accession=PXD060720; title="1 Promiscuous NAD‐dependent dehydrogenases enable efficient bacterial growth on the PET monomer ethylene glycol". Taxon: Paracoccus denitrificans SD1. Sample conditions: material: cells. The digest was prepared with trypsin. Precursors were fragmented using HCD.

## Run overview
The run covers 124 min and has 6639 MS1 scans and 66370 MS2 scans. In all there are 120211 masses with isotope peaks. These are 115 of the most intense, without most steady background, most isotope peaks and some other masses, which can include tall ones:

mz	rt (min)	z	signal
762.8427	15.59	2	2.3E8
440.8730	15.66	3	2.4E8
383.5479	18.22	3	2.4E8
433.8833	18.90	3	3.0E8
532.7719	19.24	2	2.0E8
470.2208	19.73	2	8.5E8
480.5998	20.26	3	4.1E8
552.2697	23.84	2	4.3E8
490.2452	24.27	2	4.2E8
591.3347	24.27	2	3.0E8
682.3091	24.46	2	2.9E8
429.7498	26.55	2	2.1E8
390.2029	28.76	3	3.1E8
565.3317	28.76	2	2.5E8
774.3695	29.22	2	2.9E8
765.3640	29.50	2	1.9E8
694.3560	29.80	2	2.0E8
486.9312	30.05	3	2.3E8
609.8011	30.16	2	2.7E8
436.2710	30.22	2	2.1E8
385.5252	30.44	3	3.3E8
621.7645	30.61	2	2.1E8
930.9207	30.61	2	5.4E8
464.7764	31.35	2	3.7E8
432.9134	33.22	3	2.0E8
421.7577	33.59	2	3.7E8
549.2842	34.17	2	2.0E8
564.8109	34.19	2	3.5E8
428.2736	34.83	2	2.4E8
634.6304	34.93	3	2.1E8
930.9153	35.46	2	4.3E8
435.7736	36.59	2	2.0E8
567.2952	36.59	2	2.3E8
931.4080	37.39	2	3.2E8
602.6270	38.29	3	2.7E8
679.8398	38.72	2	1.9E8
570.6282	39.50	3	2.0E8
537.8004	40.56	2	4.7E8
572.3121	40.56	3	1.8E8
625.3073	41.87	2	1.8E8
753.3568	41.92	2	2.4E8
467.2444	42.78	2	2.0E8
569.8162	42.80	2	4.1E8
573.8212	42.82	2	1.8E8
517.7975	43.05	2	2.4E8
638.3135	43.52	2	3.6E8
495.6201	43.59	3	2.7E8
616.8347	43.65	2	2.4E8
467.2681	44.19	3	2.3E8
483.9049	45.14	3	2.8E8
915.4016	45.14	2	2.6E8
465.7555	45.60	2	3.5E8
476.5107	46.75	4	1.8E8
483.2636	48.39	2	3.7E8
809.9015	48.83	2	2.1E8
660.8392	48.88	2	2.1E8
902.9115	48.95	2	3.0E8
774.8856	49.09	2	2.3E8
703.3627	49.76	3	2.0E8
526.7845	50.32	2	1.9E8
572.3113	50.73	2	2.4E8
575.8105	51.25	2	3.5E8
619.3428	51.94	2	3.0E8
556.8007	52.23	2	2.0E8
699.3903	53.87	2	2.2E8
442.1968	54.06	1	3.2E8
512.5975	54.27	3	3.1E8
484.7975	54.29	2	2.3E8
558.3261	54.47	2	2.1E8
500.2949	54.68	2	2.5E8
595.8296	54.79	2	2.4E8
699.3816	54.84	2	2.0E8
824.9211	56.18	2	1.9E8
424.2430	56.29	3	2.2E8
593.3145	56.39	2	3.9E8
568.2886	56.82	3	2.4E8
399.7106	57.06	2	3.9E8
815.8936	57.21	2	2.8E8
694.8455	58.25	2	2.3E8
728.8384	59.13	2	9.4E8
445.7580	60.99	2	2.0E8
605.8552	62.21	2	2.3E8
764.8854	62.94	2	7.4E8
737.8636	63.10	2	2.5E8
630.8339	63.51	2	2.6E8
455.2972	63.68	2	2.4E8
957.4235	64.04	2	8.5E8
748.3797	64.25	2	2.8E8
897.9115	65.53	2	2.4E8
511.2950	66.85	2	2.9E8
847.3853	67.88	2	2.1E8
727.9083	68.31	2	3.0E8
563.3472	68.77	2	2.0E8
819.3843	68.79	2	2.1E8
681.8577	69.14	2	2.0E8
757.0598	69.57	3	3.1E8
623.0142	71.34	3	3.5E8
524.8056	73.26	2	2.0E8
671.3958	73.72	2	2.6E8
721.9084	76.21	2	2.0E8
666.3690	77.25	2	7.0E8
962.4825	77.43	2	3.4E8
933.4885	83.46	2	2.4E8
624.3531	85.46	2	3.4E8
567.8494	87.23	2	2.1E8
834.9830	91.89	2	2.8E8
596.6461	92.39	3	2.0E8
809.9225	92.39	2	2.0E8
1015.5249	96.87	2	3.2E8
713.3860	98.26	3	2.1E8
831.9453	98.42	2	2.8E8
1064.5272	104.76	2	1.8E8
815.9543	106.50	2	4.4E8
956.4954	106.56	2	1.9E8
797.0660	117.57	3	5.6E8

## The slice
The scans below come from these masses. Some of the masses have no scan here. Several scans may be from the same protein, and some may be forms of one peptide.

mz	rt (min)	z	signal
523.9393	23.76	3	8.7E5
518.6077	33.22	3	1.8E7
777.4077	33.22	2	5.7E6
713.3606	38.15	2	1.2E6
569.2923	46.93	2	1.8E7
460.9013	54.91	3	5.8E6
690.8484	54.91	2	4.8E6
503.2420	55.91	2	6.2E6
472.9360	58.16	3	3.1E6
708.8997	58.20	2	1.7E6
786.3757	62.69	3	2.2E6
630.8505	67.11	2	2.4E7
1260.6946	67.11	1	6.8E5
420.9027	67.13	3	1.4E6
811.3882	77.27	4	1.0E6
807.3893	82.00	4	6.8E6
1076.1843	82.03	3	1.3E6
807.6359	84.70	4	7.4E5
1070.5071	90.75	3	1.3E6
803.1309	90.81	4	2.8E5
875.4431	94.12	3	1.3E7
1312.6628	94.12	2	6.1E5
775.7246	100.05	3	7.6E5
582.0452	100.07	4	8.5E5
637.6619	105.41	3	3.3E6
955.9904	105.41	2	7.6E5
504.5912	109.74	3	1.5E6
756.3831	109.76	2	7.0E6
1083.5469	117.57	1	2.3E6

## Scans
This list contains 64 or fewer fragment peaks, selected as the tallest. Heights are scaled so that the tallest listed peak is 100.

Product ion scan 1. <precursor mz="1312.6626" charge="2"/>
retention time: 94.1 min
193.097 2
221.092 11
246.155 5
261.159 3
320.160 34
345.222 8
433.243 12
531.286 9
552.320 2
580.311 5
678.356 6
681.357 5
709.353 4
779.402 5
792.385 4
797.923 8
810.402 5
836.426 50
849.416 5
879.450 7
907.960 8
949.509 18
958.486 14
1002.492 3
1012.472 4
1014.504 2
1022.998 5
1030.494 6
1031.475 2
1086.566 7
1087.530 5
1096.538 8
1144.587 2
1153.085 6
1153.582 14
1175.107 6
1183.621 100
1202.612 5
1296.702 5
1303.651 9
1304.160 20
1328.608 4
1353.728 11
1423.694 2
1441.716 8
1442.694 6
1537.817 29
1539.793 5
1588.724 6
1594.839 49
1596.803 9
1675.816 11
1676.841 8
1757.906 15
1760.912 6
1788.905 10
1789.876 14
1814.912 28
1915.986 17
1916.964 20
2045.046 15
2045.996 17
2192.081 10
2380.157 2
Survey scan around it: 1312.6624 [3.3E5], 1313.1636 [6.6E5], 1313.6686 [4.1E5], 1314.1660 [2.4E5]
Peak labels: y2 +AR at 246.155, y3 +V at 345.222, y5 +GE at 531.286, y6 +F at 678.356, y7 +T at 779.402, y8 +G at 836.426, y9 +I at 949.509, y10 +H at 1086.566, y11 +P at 1183.621, y12 +L at 1296.702, y13 +G at 1353.728, y15 +PS at 1537.817, y16 +G at 1594.839, y16^2 at 797.923, y17 +Y at 1757.906, y17^2 at 879.450, y18 +G at 1814.912, y18^2 at 907.960, y19 +T at 1915.986, y19^2 at 958.486, y20^2 +E at 1022.998, y21 +F at 2192.081, y21^2 at 1096.538, y22^2 +L at 1153.085, y23^2 +V at 1202.612, b2 +GY at 221.092, b3 +V at 320.160, b4 +L at 433.243, b5 +F at 580.311, b6 +E at 709.353, b7 +T at 810.402, b9 +GY at 1030.494, b13 at 1328.608, b14 +L at 1441.716, b16 +PH at 1675.816, b17 +I at 1788.905, y20-17^2 at 1014.504, y22-17^2 at 1144.587, b7-18 at 792.385, b8-18 at 849.416, b9-18 at 1012.472, b14-18 at 1423.694, a2 at 193.097, a5 at 552.320, a6 at 681.357, a9 at 1002.492, precursor-18^2 at 1303.651, precursor-17^2 at 1304.160, int. LF at 261.159, y22^2 M+1 at 1153.582
Matches:
1) GYVLFETGYGPSGLPHIGTFGEVAR	0.99

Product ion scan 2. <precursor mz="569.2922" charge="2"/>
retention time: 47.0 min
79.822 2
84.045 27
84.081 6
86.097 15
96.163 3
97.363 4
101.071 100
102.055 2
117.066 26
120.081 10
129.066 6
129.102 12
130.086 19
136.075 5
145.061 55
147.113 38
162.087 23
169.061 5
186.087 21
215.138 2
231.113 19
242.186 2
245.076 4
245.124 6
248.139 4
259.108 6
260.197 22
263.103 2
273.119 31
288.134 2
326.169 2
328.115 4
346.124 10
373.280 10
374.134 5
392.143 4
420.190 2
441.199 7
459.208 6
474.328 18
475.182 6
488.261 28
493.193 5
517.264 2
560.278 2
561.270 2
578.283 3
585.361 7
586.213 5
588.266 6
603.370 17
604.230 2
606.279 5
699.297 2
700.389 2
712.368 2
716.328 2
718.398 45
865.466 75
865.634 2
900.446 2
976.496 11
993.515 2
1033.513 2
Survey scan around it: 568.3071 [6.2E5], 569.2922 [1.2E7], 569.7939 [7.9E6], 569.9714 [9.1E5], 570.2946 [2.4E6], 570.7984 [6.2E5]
Peak labels: y1 +K at 147.113, y2 +L at 260.197, y3 +L at 373.280, y4 +T at 474.328, y5 +E at 603.370, y6 +D at 718.398, y7 +F at 865.466, y8 +Q at 993.515, b2 +SG at 145.061, b3 +Q at 273.119, b4 +F at 420.190, y1-18 at 129.102, y1-17 at 130.086, y2-18 at 242.186, y5-18 at 585.361, y6-18 at 700.389, y8-17 at 976.496, y8-18^2 at 488.261, y9-17 at 1033.513, y9-17^2 at 517.264, a2 at 117.066, a3 at 245.124, int. GQ at 186.087, int. TL at 215.138, int. DE at 245.076, int. FD at 263.103, int. DET-18 at 328.115, int. DET at 346.124, int. FDE-18 at 374.134, int. FDE at 392.143, int. DETL at 459.208, int. FDET at 493.193, E-18 immonium at 84.045, K-17 immonium at 84.081, L/I immonium at 86.097, Q immonium at 101.071, E immonium at 102.055, F immonium at 120.081
Matches:
1) SGQFDETLLK	0.99

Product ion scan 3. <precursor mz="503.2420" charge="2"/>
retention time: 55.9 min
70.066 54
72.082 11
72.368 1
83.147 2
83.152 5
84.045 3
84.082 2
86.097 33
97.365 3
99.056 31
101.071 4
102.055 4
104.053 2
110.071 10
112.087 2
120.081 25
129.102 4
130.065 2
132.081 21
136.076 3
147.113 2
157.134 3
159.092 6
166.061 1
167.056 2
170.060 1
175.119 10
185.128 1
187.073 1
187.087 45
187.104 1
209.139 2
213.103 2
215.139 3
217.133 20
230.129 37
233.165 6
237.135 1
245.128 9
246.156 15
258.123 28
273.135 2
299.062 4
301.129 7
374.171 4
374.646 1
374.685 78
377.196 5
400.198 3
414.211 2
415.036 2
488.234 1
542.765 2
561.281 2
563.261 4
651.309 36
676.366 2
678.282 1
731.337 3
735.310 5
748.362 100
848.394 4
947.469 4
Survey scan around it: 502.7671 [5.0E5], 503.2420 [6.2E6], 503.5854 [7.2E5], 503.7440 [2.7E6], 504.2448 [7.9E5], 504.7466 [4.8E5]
Peak labels: y1 +R at 175.119, y2 +A at 246.156, y5 +FEE at 651.309, y6 +P at 748.362, y6^2 at 374.685, b2 +AW at 258.123, y6-17 at 731.337, a2 at 230.129, int. PF-28 at 217.133, int. PF at 245.128, int. PFE at 374.171, P immonium at 70.066, E-18 immonium at 84.045, E immonium at 102.055, R-17 immonium at 112.087, F immonium at 120.081, W immonium at 159.092
Matches:
1) AWPFEEAR	0.90

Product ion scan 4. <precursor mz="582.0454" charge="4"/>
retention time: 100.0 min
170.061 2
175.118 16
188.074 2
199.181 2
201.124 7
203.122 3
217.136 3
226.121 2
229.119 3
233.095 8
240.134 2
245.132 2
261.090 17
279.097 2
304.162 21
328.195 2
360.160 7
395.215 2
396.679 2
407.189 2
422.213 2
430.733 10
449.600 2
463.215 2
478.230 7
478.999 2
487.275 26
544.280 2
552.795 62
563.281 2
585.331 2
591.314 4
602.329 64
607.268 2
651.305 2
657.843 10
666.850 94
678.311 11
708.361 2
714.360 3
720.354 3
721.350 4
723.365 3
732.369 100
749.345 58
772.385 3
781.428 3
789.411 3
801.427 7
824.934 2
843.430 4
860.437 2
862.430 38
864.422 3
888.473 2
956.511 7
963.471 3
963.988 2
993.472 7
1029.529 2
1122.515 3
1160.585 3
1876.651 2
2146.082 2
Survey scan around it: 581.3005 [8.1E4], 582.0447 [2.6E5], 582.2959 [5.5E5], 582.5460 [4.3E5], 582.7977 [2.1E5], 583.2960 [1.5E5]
Peak labels: y1 +R at 175.118, y2 +E at 304.162, y6^2 at 395.215, y7^2 +A at 430.733, y8^2 +L at 487.275, y9^2 +M at 552.795, y10^2 +V at 602.329, y11^2 +E at 666.850, y12^2 +M at 732.369, y16^2 at 963.471, b5 at 563.281, b6 +D at 678.311, b7 +A at 749.345, b8 +I at 862.430, b9 +M at 993.472, b10 +E at 1122.515, y7-17 at 843.430, y8-17 at 956.511, y9-17^2 at 544.280, y11-18^2 at 657.843, y12-18^2 at 723.365, a7 at 721.350, int. SL at 201.124, int. IM-28 at 217.136, int. EV at 229.119, int. ME-28 at 233.095, int. IM at 245.132, int. ME at 261.090, int. YD at 279.097, int. MEV at 360.160, int. KYD at 407.189, int. YDAI at 463.215, int. KYDA at 478.230
Matches:
1) AAEKYDAIMEVMLASLREER	0.99

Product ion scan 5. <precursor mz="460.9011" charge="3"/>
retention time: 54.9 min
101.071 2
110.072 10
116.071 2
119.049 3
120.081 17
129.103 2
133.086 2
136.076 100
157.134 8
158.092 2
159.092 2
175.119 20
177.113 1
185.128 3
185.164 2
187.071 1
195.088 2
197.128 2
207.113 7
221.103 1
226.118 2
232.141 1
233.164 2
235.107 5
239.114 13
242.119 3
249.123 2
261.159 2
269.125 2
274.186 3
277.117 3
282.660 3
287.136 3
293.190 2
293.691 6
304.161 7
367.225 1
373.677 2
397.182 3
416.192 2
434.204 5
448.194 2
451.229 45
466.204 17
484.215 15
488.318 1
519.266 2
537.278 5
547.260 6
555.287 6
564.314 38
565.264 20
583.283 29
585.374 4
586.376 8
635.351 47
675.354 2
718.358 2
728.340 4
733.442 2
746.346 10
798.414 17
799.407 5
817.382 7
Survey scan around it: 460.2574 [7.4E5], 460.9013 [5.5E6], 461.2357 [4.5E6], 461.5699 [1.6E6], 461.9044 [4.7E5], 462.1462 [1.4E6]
Peak labels: y1 +R at 175.119, y2 +E at 304.161, y3 +F at 451.229, y3^2 at 226.118, y4 +I at 564.314, y4^2 at 282.660, y5 +A at 635.351, y6 +Y at 798.414, b2 +HT at 239.114, b4 +TG at 397.182, b5 +S at 484.215, b6 +V at 583.283, b7 +Y at 746.346, b7^2 at 373.677, b8 +A at 817.382, y1-17 at 158.092, y2-17 at 287.136, y3-17 at 434.204, b2-18 at 221.103, b5-18 at 466.204, b7-18 at 728.340, a6 at 555.287, int. AI-28 at 157.134, int. AI at 185.128, int. YA-28 at 207.113, int. IF-28 at 233.164, int. YA at 235.107, int. FE-28 at 249.123, int. IF at 261.159, int. FE at 277.117, H immonium at 110.072, F immonium at 120.081, Y immonium at 136.076
Matches:
1) HTTGSVYAIFER	0.90

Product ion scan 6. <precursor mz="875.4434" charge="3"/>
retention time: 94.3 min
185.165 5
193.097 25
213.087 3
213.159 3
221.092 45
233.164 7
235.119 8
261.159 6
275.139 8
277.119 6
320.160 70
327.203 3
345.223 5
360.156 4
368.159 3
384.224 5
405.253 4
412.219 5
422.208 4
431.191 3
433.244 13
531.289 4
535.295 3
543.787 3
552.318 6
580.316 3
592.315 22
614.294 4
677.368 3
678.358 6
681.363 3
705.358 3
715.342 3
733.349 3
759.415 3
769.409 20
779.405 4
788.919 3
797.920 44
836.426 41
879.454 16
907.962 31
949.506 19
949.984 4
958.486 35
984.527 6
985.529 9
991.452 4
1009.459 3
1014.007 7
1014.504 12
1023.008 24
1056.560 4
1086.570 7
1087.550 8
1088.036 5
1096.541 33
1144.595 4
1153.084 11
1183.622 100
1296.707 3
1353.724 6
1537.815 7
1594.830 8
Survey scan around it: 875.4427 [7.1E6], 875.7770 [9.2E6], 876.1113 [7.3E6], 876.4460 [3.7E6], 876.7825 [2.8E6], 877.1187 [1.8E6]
Same neutral mass as scan 1, in a different charge state and at about the same time. Shared peaks include that scan's y16, y16^2, y17^2, y18^2, y19^2, y20^2, y21^2 and y22^2.
Peak labels: y3 +VAR at 345.223, y5 +GE at 531.289, y6 +F at 678.358, y7 +T at 779.405, y8 +G at 836.426, y9 +I at 949.506, y10 +H at 1086.570, y10^2 at 543.787, y11 +P at 1183.622, y11^2 at 592.315, y12 +L at 1296.707, y13 +G at 1353.724, y13^2 at 677.368, y15 +PS at 1537.815, y15^2 at 769.409, y16 +G at 1594.830, y16^2 at 797.920, y17^2 +Y at 879.454, y18^2 +G at 907.962, y19^2 +T at 958.486, y20^2 +E at 1023.008, y21^2 +F at 1096.541, y22^2 +L at 1153.084, b2 +GY at 221.092, b3 +V at 320.160, b4 +L at 433.244, b5 +F at 580.316, y16-18^2 at 788.919, y20-18^2 at 1014.007, y21-17^2 at 1088.036, a2 at 193.097, a4 at 405.253, a5 at 552.318, int. VL-28 at 185.165, int. VL at 213.159, int. LF-28 at 233.164, int. PH at 235.119, int. LF at 261.159, int. FE at 277.119, y20-18^2 M+1 at 1014.504
Matches:
1) GYVLFETGYGPSGLPHIGTFGEVAR	0.99

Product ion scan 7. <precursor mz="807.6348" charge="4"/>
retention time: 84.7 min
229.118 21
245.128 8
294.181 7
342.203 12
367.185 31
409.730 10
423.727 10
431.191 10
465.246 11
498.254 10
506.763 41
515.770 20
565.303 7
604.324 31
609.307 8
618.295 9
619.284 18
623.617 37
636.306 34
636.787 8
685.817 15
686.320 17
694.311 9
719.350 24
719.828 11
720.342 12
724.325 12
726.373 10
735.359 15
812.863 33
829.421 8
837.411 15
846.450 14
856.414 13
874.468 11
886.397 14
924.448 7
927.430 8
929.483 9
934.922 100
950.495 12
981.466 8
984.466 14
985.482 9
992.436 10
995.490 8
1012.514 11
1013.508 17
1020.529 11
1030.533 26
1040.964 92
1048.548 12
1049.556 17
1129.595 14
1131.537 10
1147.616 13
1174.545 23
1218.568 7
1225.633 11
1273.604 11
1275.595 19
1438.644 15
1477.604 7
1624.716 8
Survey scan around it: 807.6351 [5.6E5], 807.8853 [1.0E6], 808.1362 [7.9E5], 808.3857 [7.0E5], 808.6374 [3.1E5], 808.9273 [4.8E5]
Peak labels: y5 at 604.324, y6 +N(deam) at 719.350, y7 +H at 856.414, y9 +GA at 984.466, y10 +F at 1131.537, y11 +S at 1218.568, y12 +G at 1275.595, y13 +Y at 1438.644, y13^2 at 719.828, y15 +GE at 1624.716, y15^2 at 812.863, y16^2 +F at 886.397, y17^2 +P at 934.922, y17^3 at 623.617, y18^2 +D at 992.436, y19^2 +P at 1040.964, y19^3 at 694.311, b5 at 636.306, b6^2 +P at 367.185, b7 +L at 846.450, b7^2 at 423.727, b9 +TT at 1048.548, b10 +V at 1147.616, b5-18 at 618.295, b5-17 at 619.284, b7-17 at 829.421, b8-18 at 929.483, b8-18^2 at 465.246, b9-18 at 1030.533, b9-18^2 at 515.770, b10-18 at 1129.595, b10-18^2 at 565.303, int. PF at 245.128, int. PFGE at 431.191
Matches:
1) QHLQEPLTTVPDPFGEYGSFGAHN(deam)NAMLR	0.95

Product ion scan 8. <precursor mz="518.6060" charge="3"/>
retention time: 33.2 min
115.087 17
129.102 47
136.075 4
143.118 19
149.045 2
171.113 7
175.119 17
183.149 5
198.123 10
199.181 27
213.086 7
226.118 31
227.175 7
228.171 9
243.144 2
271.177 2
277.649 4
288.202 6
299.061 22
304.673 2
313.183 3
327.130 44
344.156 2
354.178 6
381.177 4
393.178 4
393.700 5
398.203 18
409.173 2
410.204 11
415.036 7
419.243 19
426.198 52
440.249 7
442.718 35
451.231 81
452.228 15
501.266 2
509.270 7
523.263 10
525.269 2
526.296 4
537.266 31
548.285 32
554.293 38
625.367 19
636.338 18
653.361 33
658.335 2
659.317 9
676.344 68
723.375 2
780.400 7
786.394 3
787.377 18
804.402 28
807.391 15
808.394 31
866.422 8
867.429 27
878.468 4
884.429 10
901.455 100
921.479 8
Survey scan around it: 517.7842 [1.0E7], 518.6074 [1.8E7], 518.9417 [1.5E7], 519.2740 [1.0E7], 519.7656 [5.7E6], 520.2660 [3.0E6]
Peak labels: y1 +R at 175.119, y2 +L at 288.202, y3 +M at 419.243, y4 +E at 548.285, y5 +Q at 676.344, y6 +Q at 804.402, y7 +P at 901.455, y7^2 at 451.231, b2 +KV at 228.171, b4 +PD at 440.249, b5 +N at 554.293, b5^2 at 277.649, b6 +V at 653.361, b8 +PQ at 878.468, y2-17 at 271.177, y5-18 at 658.335, y5-17 at 659.317, y6-18 at 786.394, y6-17 at 787.377, y6-18^2 at 393.700, y7-17 at 884.429, y7-17^2 at 442.718, b5-17 at 537.266, b6-17 at 636.338, a5 at 526.296, a6 at 625.367, int. PQ-28 at 198.123, int. PD at 213.086, int. PQ at 226.118, int. PDN at 327.130, int. PQQ at 354.178, int. VPDN at 426.198
Matches:
1) KVPDNVPQQEMLR	0.99

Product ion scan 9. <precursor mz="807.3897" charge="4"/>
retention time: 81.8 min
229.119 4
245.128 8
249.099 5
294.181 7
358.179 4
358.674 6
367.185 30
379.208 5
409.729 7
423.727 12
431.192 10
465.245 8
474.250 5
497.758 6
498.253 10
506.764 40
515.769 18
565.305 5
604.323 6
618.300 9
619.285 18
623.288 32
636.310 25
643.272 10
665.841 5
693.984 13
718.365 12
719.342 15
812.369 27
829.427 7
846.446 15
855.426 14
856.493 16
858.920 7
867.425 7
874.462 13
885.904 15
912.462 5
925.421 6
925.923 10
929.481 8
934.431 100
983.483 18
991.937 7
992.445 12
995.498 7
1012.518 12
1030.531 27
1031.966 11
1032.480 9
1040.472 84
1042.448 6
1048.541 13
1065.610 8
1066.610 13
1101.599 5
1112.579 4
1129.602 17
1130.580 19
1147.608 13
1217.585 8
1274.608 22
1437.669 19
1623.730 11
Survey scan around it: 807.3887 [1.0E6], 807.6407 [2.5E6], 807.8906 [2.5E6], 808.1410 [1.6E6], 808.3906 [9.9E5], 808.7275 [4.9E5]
Against scan 7, this peptide measures about 0.98 Da lighter. The peaks in common include scan 7's b5, b6^2, b7, b7^2, b9, b10 and y5. Moved by the same mass: that scan's y6 to 718.365, y7 to 855.426, y9 to 983.483, y11 to 1217.585, y12 to 1274.608.
Peak labels: y5 at 604.323, y6 +N at 718.365, y7 +H at 855.426, y9 +GA at 983.483, y11 +SF at 1217.585, y12 +G at 1274.608, y13 +Y at 1437.669, y13^2 at 719.342, y15 +GE at 1623.730, y15^2 at 812.369, y16^2 +F at 885.904, y17^2 +P at 934.431, y17^3 at 623.288, y18^2 +D at 991.937, y19^2 +P at 1040.472, y19^3 at 693.984, b3 +QHL at 379.208, b5 +QE at 636.310, b6^2 +P at 367.185, b7 +L at 846.446, b7^2 at 423.727, b8^2 +T at 474.250, b9 +T at 1048.541, b10 +V at 1147.608, y17-18^2 at 925.421, y17-17^2 at 925.923, y19-17^2 at 1031.966, b2-17 at 249.099, b5-18 at 618.300, b5-17 at 619.285, b6-18^2 at 358.179, b6-17^2 at 358.674, b7-17 at 829.427, b8-18 at 929.481, b8-18^2 at 465.245, b9-18 at 1030.531, b9-18^2 at 515.769, b10-18 at 1129.602, b10-17 at 1130.580, b10-18^2 at 565.305, int. PF at 245.128, int. PFGE at 431.192, int. PDPFGE at 643.272, y18^2 M+1 at 992.445
Matches:
1) QHLQEPLTTVPDPFGEYGSFGAHNNAMLR	0.99

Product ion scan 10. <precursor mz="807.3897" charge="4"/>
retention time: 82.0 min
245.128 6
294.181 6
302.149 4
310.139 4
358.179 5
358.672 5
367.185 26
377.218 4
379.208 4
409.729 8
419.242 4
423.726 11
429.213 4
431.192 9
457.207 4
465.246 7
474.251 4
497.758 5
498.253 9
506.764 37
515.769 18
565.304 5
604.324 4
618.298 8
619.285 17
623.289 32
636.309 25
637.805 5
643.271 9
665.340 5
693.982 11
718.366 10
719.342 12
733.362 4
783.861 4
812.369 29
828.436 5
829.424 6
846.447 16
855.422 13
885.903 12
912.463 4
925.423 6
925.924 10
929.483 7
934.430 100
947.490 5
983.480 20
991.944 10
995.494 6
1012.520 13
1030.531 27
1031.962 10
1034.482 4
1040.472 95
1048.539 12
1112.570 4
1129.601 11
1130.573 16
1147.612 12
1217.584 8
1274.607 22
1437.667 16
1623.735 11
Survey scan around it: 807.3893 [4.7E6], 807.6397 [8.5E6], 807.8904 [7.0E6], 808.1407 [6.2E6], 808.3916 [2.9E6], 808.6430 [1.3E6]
Same precursor as scan 9 and at about the same time. Recurring here: scan 9's y15, y15^2, y16^2, y17^2, y17^3, y18^2, y19^2 and y19^3.
Peak labels: y3 +MLR at 419.242, y5 +NA at 604.324, y6 +N at 718.366, y7 +H at 855.422, y9 +GA at 983.480, y11 +SF at 1217.584, y12 +G at 1274.607, y12^2 at 637.805, y13 +Y at 1437.667, y13^2 at 719.342, y14^2 +E at 783.861, y15 +G at 1623.735, y15^2 at 812.369, y16^2 +F at 885.903, y17^2 +P at 934.430, y17^3 at 623.289, y18^2 +D at 991.944, y19^2 +P at 1040.472, y19^3 at 693.982, b3 +QHL at 379.208, b5 +QE at 636.309, b6 +P at 733.362, b6^2 at 367.185, b7 +L at 846.447, b7^2 at 423.726, b8 +T at 947.490, b8^2 at 474.251, b9 +T at 1048.539, b10 +V at 1147.612, y17-18^2 at 925.423, y17-17^2 at 925.924, y19-17^2 at 1031.962, b5-18 at 618.298, b5-17 at 619.285, b6-18^2 at 358.179, b6-17^2 at 358.672, b7-18 at 828.436, b7-17 at 829.424, b8-18 at 929.483, b8-18^2 at 465.246, b9-18 at 1030.531, b9-18^2 at 515.769, b10-18 at 1129.601, b10-18^2 at 565.304, int. PF at 245.128, int. PFG at 302.149, int. PDP at 310.139, int. PFGE at 431.192, int. PDPF at 457.207, int. PDPFGE at 643.271
Matches:
1) QHLQEPLTTVPDPFGEYGSFGAHNNAMLR	0.99

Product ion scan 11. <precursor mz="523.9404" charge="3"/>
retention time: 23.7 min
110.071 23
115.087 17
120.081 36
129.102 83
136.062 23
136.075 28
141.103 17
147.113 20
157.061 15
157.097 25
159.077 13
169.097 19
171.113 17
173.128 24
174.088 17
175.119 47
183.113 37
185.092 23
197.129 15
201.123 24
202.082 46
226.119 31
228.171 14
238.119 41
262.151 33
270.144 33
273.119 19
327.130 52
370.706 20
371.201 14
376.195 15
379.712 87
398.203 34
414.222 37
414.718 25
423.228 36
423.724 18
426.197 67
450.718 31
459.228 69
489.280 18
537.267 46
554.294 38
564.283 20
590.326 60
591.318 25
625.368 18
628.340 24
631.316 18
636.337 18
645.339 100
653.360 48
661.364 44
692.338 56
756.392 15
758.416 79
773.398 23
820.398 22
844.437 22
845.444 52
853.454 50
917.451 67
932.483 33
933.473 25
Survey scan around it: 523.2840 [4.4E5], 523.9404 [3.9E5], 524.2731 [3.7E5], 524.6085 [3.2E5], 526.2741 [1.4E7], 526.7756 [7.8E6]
Relative to scan 8, the neutral mass is about 16.00 Da heavier. Shared peaks include that scan's b2, b5, b6 and y1. Moved by the same mass, divided by the ion's charge: that scan's y4 to 564.283, y5 to 692.338, y6 to 820.398, y7 to 917.451, y7^2 to 459.228.
Peak labels: y1 +R at 175.119, y4 +EM(ox)L at 564.283, y5 +Q at 692.338, y6 +Q at 820.398, y7 +P at 917.451, y7^2 at 459.228, b2 +KV at 228.171, b5 +PDN at 554.294, b6 +V at 653.360, y5-64 at 628.340, y7-64 at 853.454, y7-17^2 at 450.718, b4-17 at 423.228, b5-17 at 537.267, b6-17 at 636.337, a6 at 625.368, int. PDN at 327.130, int. VPDN at 426.197
Matches:
1) KVPDNVPQQEM(ox)LR	0.99

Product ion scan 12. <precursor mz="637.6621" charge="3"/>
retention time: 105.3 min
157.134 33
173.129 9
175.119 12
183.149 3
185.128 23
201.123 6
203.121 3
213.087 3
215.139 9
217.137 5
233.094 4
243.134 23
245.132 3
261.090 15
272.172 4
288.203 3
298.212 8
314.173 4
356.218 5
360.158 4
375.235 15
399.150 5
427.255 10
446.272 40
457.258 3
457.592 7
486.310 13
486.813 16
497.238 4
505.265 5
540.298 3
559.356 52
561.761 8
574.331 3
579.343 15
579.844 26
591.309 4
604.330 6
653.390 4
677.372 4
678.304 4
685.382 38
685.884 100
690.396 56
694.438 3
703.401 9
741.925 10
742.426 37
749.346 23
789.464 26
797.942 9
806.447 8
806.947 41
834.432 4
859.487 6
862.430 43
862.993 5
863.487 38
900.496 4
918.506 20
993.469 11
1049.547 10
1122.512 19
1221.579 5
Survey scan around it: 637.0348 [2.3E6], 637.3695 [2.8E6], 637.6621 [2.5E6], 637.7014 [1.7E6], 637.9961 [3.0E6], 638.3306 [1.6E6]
Compared with scan 4, the neutral mass is about 414.19 Da lighter. The peaks in common include that scan's b6, b7, b8, b9, b10 and y1.
Peak labels: y1 +R at 175.119, y2 +L at 288.203, y3 +S at 375.235, y4 +A at 446.272, y5 +L at 559.356, y6 +M at 690.396, y7 +V at 789.464, y8 +E at 918.506, y9 +M at 1049.547, b6 at 678.304, b7 +A at 749.346, b8 +I at 862.430, b9 +M at 993.469, b9^2 at 497.238, b10 +E at 1122.512, b10^2 at 561.761, b11 +V at 1221.579, y8-18 at 900.496, a8 at 834.432, int. MEV at 360.158
Matches:
1) AAEKYDAIMEVMLASLR	0.99

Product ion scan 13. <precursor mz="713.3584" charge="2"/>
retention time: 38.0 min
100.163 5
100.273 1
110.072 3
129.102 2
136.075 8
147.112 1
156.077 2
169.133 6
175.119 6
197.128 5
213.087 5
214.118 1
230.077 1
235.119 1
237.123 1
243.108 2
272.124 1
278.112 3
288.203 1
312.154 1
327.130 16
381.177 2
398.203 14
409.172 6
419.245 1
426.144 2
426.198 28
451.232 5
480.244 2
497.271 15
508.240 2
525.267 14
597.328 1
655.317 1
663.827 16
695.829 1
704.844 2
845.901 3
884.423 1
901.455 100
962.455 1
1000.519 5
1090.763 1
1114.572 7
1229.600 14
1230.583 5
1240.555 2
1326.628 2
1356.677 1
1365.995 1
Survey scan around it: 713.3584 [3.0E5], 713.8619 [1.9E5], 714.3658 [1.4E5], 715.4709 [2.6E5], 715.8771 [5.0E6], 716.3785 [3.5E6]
Against scan 8, this peptide measures about 128.09 Da lighter. The peaks in common include that scan's y1, y2, y3, y7 and y7^2. Shifted by that mass: that scan's b4 to 312.154 (b3 here), b5 to 426.198 (b4 here), b6 to 525.267 (b5 here).
Peak labels: y1 +R at 175.119, y2 +L at 288.203, y3 +M at 419.245, y7 at 901.455, y7^2 at 451.232, y8 +V at 1000.519, y9 +N at 1114.572, y10 +D at 1229.600, y11^2 +P at 663.827, b2 +VP at 197.128, b3 +D at 312.154, b4 +N at 426.198, b5 +V at 525.267, y7-17 at 884.423, y11-17^2 at 655.317, b4-17 at 409.172, b5-17 at 508.240, a2 at 169.133, a4 at 398.203, a5 at 497.271, precursor-17^2 at 704.844, int. PD at 213.087, int. NV at 214.118, int. DN at 230.077, int. PDN at 327.130
Matches:
1) VPDNVPQQEMLR	0.99

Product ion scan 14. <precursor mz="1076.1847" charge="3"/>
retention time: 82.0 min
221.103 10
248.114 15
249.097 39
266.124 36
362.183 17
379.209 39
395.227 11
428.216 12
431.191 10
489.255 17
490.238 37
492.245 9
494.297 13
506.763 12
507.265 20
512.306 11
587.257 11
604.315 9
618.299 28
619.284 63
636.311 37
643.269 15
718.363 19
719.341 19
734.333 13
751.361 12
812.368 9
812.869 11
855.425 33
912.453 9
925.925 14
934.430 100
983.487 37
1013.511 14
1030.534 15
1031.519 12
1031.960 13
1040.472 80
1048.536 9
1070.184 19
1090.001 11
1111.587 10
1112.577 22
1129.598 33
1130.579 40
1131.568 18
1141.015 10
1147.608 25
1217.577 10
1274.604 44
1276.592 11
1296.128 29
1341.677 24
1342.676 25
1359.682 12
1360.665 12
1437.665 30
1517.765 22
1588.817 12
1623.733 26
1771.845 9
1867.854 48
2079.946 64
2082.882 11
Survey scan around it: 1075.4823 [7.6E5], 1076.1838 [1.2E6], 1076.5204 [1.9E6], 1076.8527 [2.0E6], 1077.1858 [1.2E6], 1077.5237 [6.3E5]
The same neutral mass as scan 9, at another charge and at about the same time. Recurring here: scan 9's y11, y12, y13, y13^2, y15, y15^2, y17^2 and y19^2.
Peak labels: y5 at 604.315, y6 +N at 718.363, y7 +H at 855.425, y7^2 at 428.216, y9 +GA at 983.487, y9^2 at 492.245, y11 +SF at 1217.577, y12 +G at 1274.604, y13 +Y at 1437.665, y13^2 at 719.341, y15 +GE at 1623.733, y15^2 at 812.368, y17 +PF at 1867.854, y17^2 at 934.430, y19 +PD at 2079.946, y19^2 at 1040.472, y20^2 +V at 1090.001, y24^2 at 1296.128, b2 +QH at 266.124, b3 +L at 379.209, b4 +Q at 507.265, b5 +E at 636.311, b9 at 1048.536, b10 +V at 1147.608, b12 +PD at 1359.682, y17-17^2 at 925.925, y19-17^2 at 1031.960, b2-18 at 248.114, b2-17 at 249.097, b3-17 at 362.183, b4-18 at 489.255, b4-17 at 490.238, b5-18 at 618.299, b5-17 at 619.284, b9-18 at 1030.534, b9-17 at 1031.519, b10-18 at 1129.598, b10-17 at 1130.579, b12-18 at 1341.677, b12-17 at 1342.676, b16-18 at 1771.845, precursor-18^3 at 1070.184, int. PFGE at 431.191, int. PLTTV at 512.306, int. PDPFGE at 643.269, y15^2 M+1 at 812.869
Matches:
1) QHLQEPLTTVPDPFGEYGSFGAHNNAMLR	0.99

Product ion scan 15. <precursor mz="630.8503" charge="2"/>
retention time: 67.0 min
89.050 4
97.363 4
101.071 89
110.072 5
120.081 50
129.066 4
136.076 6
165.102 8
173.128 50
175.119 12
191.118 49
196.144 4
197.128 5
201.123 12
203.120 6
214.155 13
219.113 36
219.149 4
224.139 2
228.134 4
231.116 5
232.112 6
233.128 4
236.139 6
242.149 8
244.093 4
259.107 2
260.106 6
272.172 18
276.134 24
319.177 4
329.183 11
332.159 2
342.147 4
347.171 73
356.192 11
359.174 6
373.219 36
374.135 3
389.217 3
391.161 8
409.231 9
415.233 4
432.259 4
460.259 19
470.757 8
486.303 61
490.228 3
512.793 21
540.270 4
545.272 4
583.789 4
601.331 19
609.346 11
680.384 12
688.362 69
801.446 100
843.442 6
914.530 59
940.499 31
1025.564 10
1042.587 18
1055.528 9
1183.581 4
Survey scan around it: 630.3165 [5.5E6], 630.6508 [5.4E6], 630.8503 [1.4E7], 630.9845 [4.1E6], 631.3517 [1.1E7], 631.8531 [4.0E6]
Peak labels: y1 +R at 175.119, y3 +PT at 373.219, y4 +I at 486.303, y5 +D at 601.331, y6 +S at 688.362, y7 +I at 801.446, y8 +I at 914.530, y9 +Q at 1042.587, b2 +AF at 219.113, b3 +Q at 347.171, b4 +I at 460.259, y3-17 at 356.192, y9-17 at 1025.564, y9-18^2 at 512.793, a2 at 191.118, a3 at 319.177, a4 at 432.259, int. QI-28 at 214.155, int. QI at 242.149, int. FQ at 276.134, int. FQI at 389.217, Q immonium at 101.071, F immonium at 120.081
Matches:
1) AFQIISDIPTR	0.99
Probable co-eluting peptide: TVQMVFQDPYASLHPR, charge 3, m/z 630.32; its peaks: b2 at 201.123, y2 at 272.172, b3 at 329.183, y3 at 409.231, y5 at 609.346, y6 at 680.384, y7 at 843.442, y8 at 940.499, y9 at 1055.528, y10 at 1183.581

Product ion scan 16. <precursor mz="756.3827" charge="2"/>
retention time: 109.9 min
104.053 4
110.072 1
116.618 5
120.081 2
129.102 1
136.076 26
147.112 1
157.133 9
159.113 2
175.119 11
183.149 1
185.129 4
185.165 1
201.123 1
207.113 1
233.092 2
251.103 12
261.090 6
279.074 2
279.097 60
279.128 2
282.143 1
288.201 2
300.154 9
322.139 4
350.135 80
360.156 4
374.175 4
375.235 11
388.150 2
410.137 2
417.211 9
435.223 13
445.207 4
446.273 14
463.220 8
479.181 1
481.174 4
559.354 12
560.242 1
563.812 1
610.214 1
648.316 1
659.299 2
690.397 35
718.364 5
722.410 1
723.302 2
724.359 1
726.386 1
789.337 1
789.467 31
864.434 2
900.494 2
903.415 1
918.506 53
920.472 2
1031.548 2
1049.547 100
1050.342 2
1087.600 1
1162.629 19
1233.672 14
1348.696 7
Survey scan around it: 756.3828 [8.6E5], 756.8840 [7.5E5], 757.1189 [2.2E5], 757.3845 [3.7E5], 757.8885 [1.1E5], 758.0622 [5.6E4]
Against scan 12, this peptide measures about 399.21 Da lighter. The peaks in common include scan 12's y2, y3, y4, y5, y6, y7, y8 and y9. Moved by the same mass: that scan's b6 to 279.097 (b2 here), b7 to 350.135 (b3 here), b8 to 463.220 (b4 here), b10 to 723.302 (b6 here).
Peak labels: y1 +R at 175.119, y2 +L at 288.201, y3 +S at 375.235, y4 +A at 446.273, y5 +L at 559.354, y6 +M at 690.397, y7 +V at 789.467, y8 +E at 918.506, y9 +M at 1049.547, y10 +I at 1162.629, y11 +A at 1233.672, y12 +D at 1348.696, b2 +YD at 279.097, b3 +A at 350.135, b4 +I at 463.220, b6 +ME at 723.302, y8-18 at 900.494, b2-18 at 261.090, b4-18 at 445.207, a2 at 251.103, a3 at 322.139, a4 at 435.223, int. AI-28 at 157.133, int. AI at 185.129, int. SL at 201.123, int. DAI at 300.154, int. MEV at 360.156, int. IME at 374.175, M immonium at 104.053, Y immonium at 136.076
Matches:
1) YDAIMEVMLASLR	0.99

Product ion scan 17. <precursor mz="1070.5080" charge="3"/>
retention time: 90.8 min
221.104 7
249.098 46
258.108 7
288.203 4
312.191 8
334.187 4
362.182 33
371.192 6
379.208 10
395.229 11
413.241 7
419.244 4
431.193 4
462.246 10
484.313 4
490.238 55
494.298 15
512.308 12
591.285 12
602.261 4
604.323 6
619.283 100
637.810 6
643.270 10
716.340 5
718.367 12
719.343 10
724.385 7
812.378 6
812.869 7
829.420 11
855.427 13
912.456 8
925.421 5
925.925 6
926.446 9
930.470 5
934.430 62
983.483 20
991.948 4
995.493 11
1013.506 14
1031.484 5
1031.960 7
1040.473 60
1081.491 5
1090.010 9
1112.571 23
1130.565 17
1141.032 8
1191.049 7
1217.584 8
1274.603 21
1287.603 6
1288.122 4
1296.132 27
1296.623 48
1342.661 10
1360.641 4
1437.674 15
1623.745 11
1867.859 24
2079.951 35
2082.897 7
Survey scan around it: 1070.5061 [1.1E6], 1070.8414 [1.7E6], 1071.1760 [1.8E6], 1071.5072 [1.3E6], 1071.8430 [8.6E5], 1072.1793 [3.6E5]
Against scan 9, this peptide measures about 17.03 Da lighter. Shared peaks include scan 9's y11, y12, y13, y13^2, y15, y15^2, y17^2 and y18^2. Moved by the same mass: scan 9's b3 to 362.182, b5 to 619.283, b7 to 829.420.
Peak labels: y2 +LR at 288.203, y3 +M at 419.244, y5 +NA at 604.323, y6 +N at 718.367, y7 +H at 855.427, y9 +GA at 983.483, y11 +SF at 1217.584, y12 +G at 1274.603, y12^2 at 637.810, y13 +Y at 1437.674, y13^2 at 719.343, y15 +GE at 1623.745, y15^2 at 812.378, y17 +PF at 1867.859, y17^2 at 934.430, y18^2 +D at 991.948, y20^2 +VP at 1090.010, y22^2 +TT at 1191.049, y24^2 +PL at 1296.132, b2 +(pyro)-QH at 249.098, b3 +L at 362.182, b4 +Q at 490.238, b5 +E at 619.283, b6 +P at 716.340, b7 +L at 829.420, b8 +T at 930.470, b12 at 1342.661, b19 at 2079.951, b19^2 at 1040.473, b25^2 at 1360.641, y17-18^2 at 925.421, y17-17^2 at 925.925, y20-17^2 at 1081.491, y24-17^2 at 1287.603, b5-17 at 602.261, b8-18 at 912.456, b9-18 at 1013.506, b10-18 at 1112.571, b19-18^2 at 1031.484, b19-17^2 at 1031.960, a2 at 221.104, a3 at 334.187, a4 at 462.246, a5 at 591.285, int. QE at 258.108, int. PLT at 312.191, int. LQE at 371.192, int. HLQ at 379.208, int. PLTT at 413.241, int. PFGE at 431.193, int. PLTTV at 512.308, int. PDPFGE at 643.270
Matches:
1) (pyro)-QHLQEPLTTVPDPFGEYGSFGAHNNAMLR	0.99

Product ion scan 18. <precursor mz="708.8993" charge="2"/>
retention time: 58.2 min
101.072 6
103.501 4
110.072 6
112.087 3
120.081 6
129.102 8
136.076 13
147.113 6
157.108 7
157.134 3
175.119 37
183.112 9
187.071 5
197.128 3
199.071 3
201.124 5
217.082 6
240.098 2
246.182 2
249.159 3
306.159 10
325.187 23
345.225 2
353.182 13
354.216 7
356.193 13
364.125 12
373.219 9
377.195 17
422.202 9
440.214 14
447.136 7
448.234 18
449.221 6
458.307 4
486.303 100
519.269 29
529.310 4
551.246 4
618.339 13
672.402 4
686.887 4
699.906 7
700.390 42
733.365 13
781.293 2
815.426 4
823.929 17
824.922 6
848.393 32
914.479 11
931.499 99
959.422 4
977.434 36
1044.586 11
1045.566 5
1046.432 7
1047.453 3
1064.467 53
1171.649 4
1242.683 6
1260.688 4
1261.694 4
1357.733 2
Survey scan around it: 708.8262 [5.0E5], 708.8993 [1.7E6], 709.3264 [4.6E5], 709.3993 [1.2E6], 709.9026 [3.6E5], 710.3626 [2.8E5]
Compared with scan 15, this peptide measures about 156.10 Da heavier. Recurring here: that scan's y1, y3 and y4.
Peak labels: y1 +R at 175.119, y3 +PT at 373.219, y4 +I at 486.303, y11 at 1260.688, b8 at 931.499, b9 +I at 1044.586, b11 +PT at 1242.683, y1-18 at 157.108, y3-17 at 356.193, y10-18 at 1171.649, b8-17 at 914.479, precursor-17^2 at 700.390, int. IS-18 at 183.112, int. IS at 201.124, Q immonium at 101.072, R-17 immonium at 112.087, F immonium at 120.081, y11 M+1 at 1261.694
Matches:
1) RAFQIISDIPTR	0.90

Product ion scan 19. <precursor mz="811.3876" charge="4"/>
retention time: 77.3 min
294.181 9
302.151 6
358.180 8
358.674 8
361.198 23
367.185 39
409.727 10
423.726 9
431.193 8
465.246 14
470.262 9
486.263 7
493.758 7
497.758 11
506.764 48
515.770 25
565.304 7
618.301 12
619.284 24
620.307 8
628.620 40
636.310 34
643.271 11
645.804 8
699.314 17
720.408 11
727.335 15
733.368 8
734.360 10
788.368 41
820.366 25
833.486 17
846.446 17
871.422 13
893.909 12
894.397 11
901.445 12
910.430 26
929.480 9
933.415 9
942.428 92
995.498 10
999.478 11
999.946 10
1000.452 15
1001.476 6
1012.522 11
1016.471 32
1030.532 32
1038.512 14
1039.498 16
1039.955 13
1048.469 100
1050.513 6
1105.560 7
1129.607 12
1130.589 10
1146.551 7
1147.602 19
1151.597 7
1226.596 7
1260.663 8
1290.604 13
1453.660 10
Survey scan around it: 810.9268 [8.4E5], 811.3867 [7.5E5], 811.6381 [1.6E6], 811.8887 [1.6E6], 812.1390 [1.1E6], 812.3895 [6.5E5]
Relative to scan 14, the neutral mass is about 15.99 Da heavier. The peaks in common include scan 14's b5 and b10. Shifted by that mass: scan 14's y6 to 734.360, y7 to 871.422, y9 to 999.478, y12 to 1290.604, y13 to 1453.660.
Peak labels: y6 at 734.360, y7 +H at 871.422, y9 +GA at 999.478, y10 +F at 1146.551, y12 +GS at 1290.604, y12^2 at 645.804, y13 +Y at 1453.660, y13^2 at 727.335, y15^2 +GE at 820.366, y16^2 +F at 893.909, y17^2 +P at 942.428, y17^3 at 628.620, y18^2 +D at 999.946, y19^2 +P at 1048.469, y19^3 at 699.314, b5 at 636.310, b6 +P at 733.368, b6^2 at 367.185, b7 +L at 846.446, b7^2 at 423.726, b10 +TTV at 1147.602, y5-17^2 at 302.151, y12-64 at 1226.596, y15-64^2 at 788.368, y17-64^2 at 910.430, y17-18^2 at 933.415, y19-64^2 at 1016.471, y19-17^2 at 1039.955, b3-18 at 361.198, b5-18 at 618.301, b5-17 at 619.284, b6-18^2 at 358.180, b6-17^2 at 358.674, b8-18 at 929.480, b8-18^2 at 465.246, b9-18 at 1030.532, b9-18^2 at 515.770, b10-18 at 1129.607, b10-17 at 1130.589, b10-18^2 at 565.304, int. PFGE at 431.193, int. PDPFGE at 643.271, y18^2 M+1 at 1000.452
Matches:
1) QHLQEPLTTVPDPFGEYGSFGAHNNAM(ox)LR	0.99

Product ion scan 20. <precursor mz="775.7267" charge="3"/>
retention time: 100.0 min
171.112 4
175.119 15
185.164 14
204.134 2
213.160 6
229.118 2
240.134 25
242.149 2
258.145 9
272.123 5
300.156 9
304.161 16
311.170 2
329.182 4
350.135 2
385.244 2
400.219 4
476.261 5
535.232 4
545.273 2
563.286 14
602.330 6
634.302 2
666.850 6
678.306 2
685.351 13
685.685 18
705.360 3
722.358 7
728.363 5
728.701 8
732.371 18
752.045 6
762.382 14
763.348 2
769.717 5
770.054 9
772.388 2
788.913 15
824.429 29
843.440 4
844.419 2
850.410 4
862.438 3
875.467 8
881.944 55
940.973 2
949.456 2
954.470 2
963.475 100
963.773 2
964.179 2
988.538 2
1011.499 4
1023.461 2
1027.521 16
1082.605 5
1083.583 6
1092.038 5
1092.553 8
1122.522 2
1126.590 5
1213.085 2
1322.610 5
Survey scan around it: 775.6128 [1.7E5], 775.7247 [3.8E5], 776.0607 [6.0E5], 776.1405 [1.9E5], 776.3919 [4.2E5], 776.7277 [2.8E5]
Same neutral mass as scan 4, in a different charge state and at about the same time. The peaks in common include scan 4's b8, b10, y1, y2, y10^2, y11^2, y12^2 and y16^2.
Peak labels: y1 +R at 175.119, y2 +E at 304.161, y10^2 at 602.330, y11^2 +E at 666.850, y12^2 +M at 732.371, y13^2 +I at 788.913, y14^2 +A at 824.429, y15^2 +D at 881.944, y16^2 +Y at 963.475, y17^2 +K at 1027.521, y17^3 at 685.351, y18^2 +E at 1092.038, y18^3 at 728.363, y19^3 +A at 752.045, b3 +AAE at 272.123, b4 +K at 400.219, b5 +Y at 563.286, b6 +D at 678.306, b8 +AI at 862.438, b10 +ME at 1122.522, b18^2 at 1011.499, y6-17 at 772.388, y7-17 at 843.440, y16-18^2 at 954.470, b5-18 at 545.273, b8-18 at 844.419, precursor-18^3 at 769.717, precursor-17^3 at 770.054, int. EV at 229.118, int. EK-18 at 240.134, int. EK at 258.145, int. DAI at 300.156, int. AEK-18 at 311.170, int. AEK at 329.182, int. YDA at 350.135, int. LASL at 385.244, y17^3 M+1 at 685.685, y18^3 M+1 at 728.701
Matches:
1) AAEKYDAIMEVMLASLREER	0.99

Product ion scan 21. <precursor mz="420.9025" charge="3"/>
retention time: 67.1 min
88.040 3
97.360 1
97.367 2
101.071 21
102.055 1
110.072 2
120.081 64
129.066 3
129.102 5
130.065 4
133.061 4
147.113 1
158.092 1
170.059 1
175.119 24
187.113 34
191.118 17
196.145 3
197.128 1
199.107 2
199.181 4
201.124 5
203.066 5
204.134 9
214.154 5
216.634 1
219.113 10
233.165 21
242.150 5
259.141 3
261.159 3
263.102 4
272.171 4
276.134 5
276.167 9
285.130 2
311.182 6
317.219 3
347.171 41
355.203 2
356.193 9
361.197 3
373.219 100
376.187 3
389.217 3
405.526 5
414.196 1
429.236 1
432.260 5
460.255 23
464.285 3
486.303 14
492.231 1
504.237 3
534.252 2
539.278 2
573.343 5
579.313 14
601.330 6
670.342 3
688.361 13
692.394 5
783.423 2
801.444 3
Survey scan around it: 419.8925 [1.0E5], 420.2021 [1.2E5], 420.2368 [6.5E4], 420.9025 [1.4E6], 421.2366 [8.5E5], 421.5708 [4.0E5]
The same neutral mass as scan 15, in a different charge state and at about the same time. The peaks in common include scan 15's b3, b4, y1, y3, y4, y5, y6 and y7.
Peak labels: y1 +R at 175.119, y2 +T at 276.167, y3 +P at 373.219, y3^2 at 187.113, y4 +I at 486.303, y5 +D at 601.330, y6 +S at 688.361, y7 +I at 801.444, b2 +AF at 219.113, b3 +Q at 347.171, b4 +I at 460.255, b5 +I at 573.343, y1-17 at 158.092, y2-17 at 259.141, y3-17 at 356.193, a2 at 191.118, a4 at 432.260, int. PT at 199.107, int. IS at 201.124, int. SD at 203.066, int. QI-28 at 214.154, int. QI at 242.150, int. FQ at 276.134, int. FQI at 389.217, int. IISD at 429.236, D immonium at 88.040, Q immonium at 101.071, F immonium at 120.081
Matches:
1) AFQIISDIPTR	0.99

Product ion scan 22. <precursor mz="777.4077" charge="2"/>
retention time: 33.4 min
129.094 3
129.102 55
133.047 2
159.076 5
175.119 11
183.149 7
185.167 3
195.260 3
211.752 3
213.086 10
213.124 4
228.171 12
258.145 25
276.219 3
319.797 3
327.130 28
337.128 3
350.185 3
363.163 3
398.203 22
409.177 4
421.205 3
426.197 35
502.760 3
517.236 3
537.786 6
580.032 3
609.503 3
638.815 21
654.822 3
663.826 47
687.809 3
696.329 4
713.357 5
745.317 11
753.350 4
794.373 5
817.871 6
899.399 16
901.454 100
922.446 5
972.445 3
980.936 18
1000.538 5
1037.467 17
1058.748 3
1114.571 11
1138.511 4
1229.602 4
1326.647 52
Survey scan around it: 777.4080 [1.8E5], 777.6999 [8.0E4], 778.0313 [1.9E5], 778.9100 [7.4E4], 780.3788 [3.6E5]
The same neutral mass as scan 8, at another charge and at about the same time. Recurring here: that scan's b2, y1 and y7.
Peak labels: y1 +R at 175.119, y7 at 901.454, y9 +NV at 1114.571, y10 +D at 1229.602, y11 +P at 1326.647, y11^2 at 663.826, y12^2 +V at 713.357, b2 +KV at 228.171, y11-18^2 at 654.822, int. PD at 213.086, int. PDN at 327.130, int. VPDN at 426.197
Matches:
1) KVPDNVPQQEMLR	0.99

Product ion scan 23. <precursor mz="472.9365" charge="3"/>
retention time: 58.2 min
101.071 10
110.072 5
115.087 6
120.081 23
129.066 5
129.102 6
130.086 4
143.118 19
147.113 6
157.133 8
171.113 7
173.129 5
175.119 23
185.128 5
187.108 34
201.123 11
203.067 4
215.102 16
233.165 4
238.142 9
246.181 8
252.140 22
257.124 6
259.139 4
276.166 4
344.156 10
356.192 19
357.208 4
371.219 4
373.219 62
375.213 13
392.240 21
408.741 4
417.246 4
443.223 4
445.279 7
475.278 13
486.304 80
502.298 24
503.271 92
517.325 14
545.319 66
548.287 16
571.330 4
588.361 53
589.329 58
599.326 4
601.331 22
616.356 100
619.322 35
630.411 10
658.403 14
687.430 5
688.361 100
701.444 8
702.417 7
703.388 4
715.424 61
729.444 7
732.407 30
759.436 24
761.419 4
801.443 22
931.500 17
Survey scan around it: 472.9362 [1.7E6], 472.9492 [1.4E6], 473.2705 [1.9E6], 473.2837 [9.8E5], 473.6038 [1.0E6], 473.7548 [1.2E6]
Same neutral mass as scan 18, in a different charge state and at about the same time. The peaks in common include that scan's b8, y1, y3 and y4.
Peak labels: y1 +R at 175.119, y2 +T at 276.166, y3 +P at 373.219, y4 +I at 486.304, y5 +D at 601.331, y6 +S at 688.361, y7 +I at 801.443, b3 +RAF at 375.213, b4 +Q at 503.271, b4^2 at 252.140, b5 +I at 616.356, b6 +I at 729.444, b7^2 +S at 408.741, b8 +D at 931.500, y2-17 at 259.139, y3-17 at 356.192, b5-17 at 599.326, a4 at 475.278, a5 at 588.361, a6 at 701.444, int. IS-28 at 173.129, int. IS at 201.123, int. SD at 203.067, Q immonium at 101.071, F immonium at 120.081
Matches:
1) RAFQIISDIPTR	0.99
Probable co-eluting peptide: RVAFALGLSGAQVK, charge 3, m/z 472.95; its peaks: y1 at 147.113, y2 at 246.181, y4 at 445.279, y5 at 502.298, b5 at 545.319, y6 at 589.329, b6 at 658.403, y7 at 702.417, b7 at 715.424, y8 at 759.436

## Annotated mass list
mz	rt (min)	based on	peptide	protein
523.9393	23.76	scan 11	KVPDNVPQQEM(ox)LR	lysS
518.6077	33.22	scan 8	KVPDNVPQQEMLR	lysS
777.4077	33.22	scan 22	KVPDNVPQQEMLR	lysS
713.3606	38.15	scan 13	VPDNVPQQEMLR	lysS
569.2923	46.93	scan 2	SGQFDETLLK	lysS
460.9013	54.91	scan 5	HTTGSVYAIFER	Glucose-methanol-choline oxidoreductase (A1BB77)
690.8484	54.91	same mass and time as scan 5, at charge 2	HTTGSVYAIFER	Glucose-methanol-choline oxidoreductase (A1BB77)
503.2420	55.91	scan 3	AWPFEEAR	lysS
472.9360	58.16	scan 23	RAFQIISDIPTR	lysS
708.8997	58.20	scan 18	RAFQIISDIPTR	lysS
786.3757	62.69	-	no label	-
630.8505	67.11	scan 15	AFQIISDIPTR	lysS
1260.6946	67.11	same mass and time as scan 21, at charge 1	AFQIISDIPTR	lysS
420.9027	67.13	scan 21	AFQIISDIPTR	lysS
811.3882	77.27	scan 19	QHLQEPLTTVPDPFGEYGSFGAHNNAM(ox)LR	lysS
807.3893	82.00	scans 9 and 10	QHLQEPLTTVPDPFGEYGSFGAHNNAMLR	lysS
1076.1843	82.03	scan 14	QHLQEPLTTVPDPFGEYGSFGAHNNAMLR	lysS
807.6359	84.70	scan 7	QHLQEPLTTVPDPFGEYGSFGAHN(deam)NAMLR	lysS
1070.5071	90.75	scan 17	(pyro)-QHLQEPLTTVPDPFGEYGSFGAHNNAMLR	lysS
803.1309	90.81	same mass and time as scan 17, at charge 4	(pyro)-QHLQEPLTTVPDPFGEYGSFGAHNNAMLR	lysS
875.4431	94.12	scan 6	GYVLFETGYGPSGLPHIGTFGEVAR	lysS
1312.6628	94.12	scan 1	GYVLFETGYGPSGLPHIGTFGEVAR	lysS
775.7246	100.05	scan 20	AAEKYDAIMEVMLASLREER	lysS
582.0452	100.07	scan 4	AAEKYDAIMEVMLASLREER	lysS
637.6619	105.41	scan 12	AAEKYDAIMEVMLASLR	lysS
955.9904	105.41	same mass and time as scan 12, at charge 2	AAEKYDAIMEVMLASLR	lysS
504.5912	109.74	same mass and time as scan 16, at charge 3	YDAIMEVMLASLR	lysS
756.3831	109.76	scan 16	YDAIMEVMLASLR	lysS
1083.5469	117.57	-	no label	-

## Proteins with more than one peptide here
- Scans 1, 2, 3, 4, 6, 7, 8, 9, 10, 11, 12, 13, 14, 15, 16, 17, 18, 19, 20, 21, 22 and 23: 11 peptides of Lysine--tRNA ligase (lysS, A1B1N2). These scans cover residues 13-20, 34-58, 64-75, 88-129 and 150-179 of its 530 residues.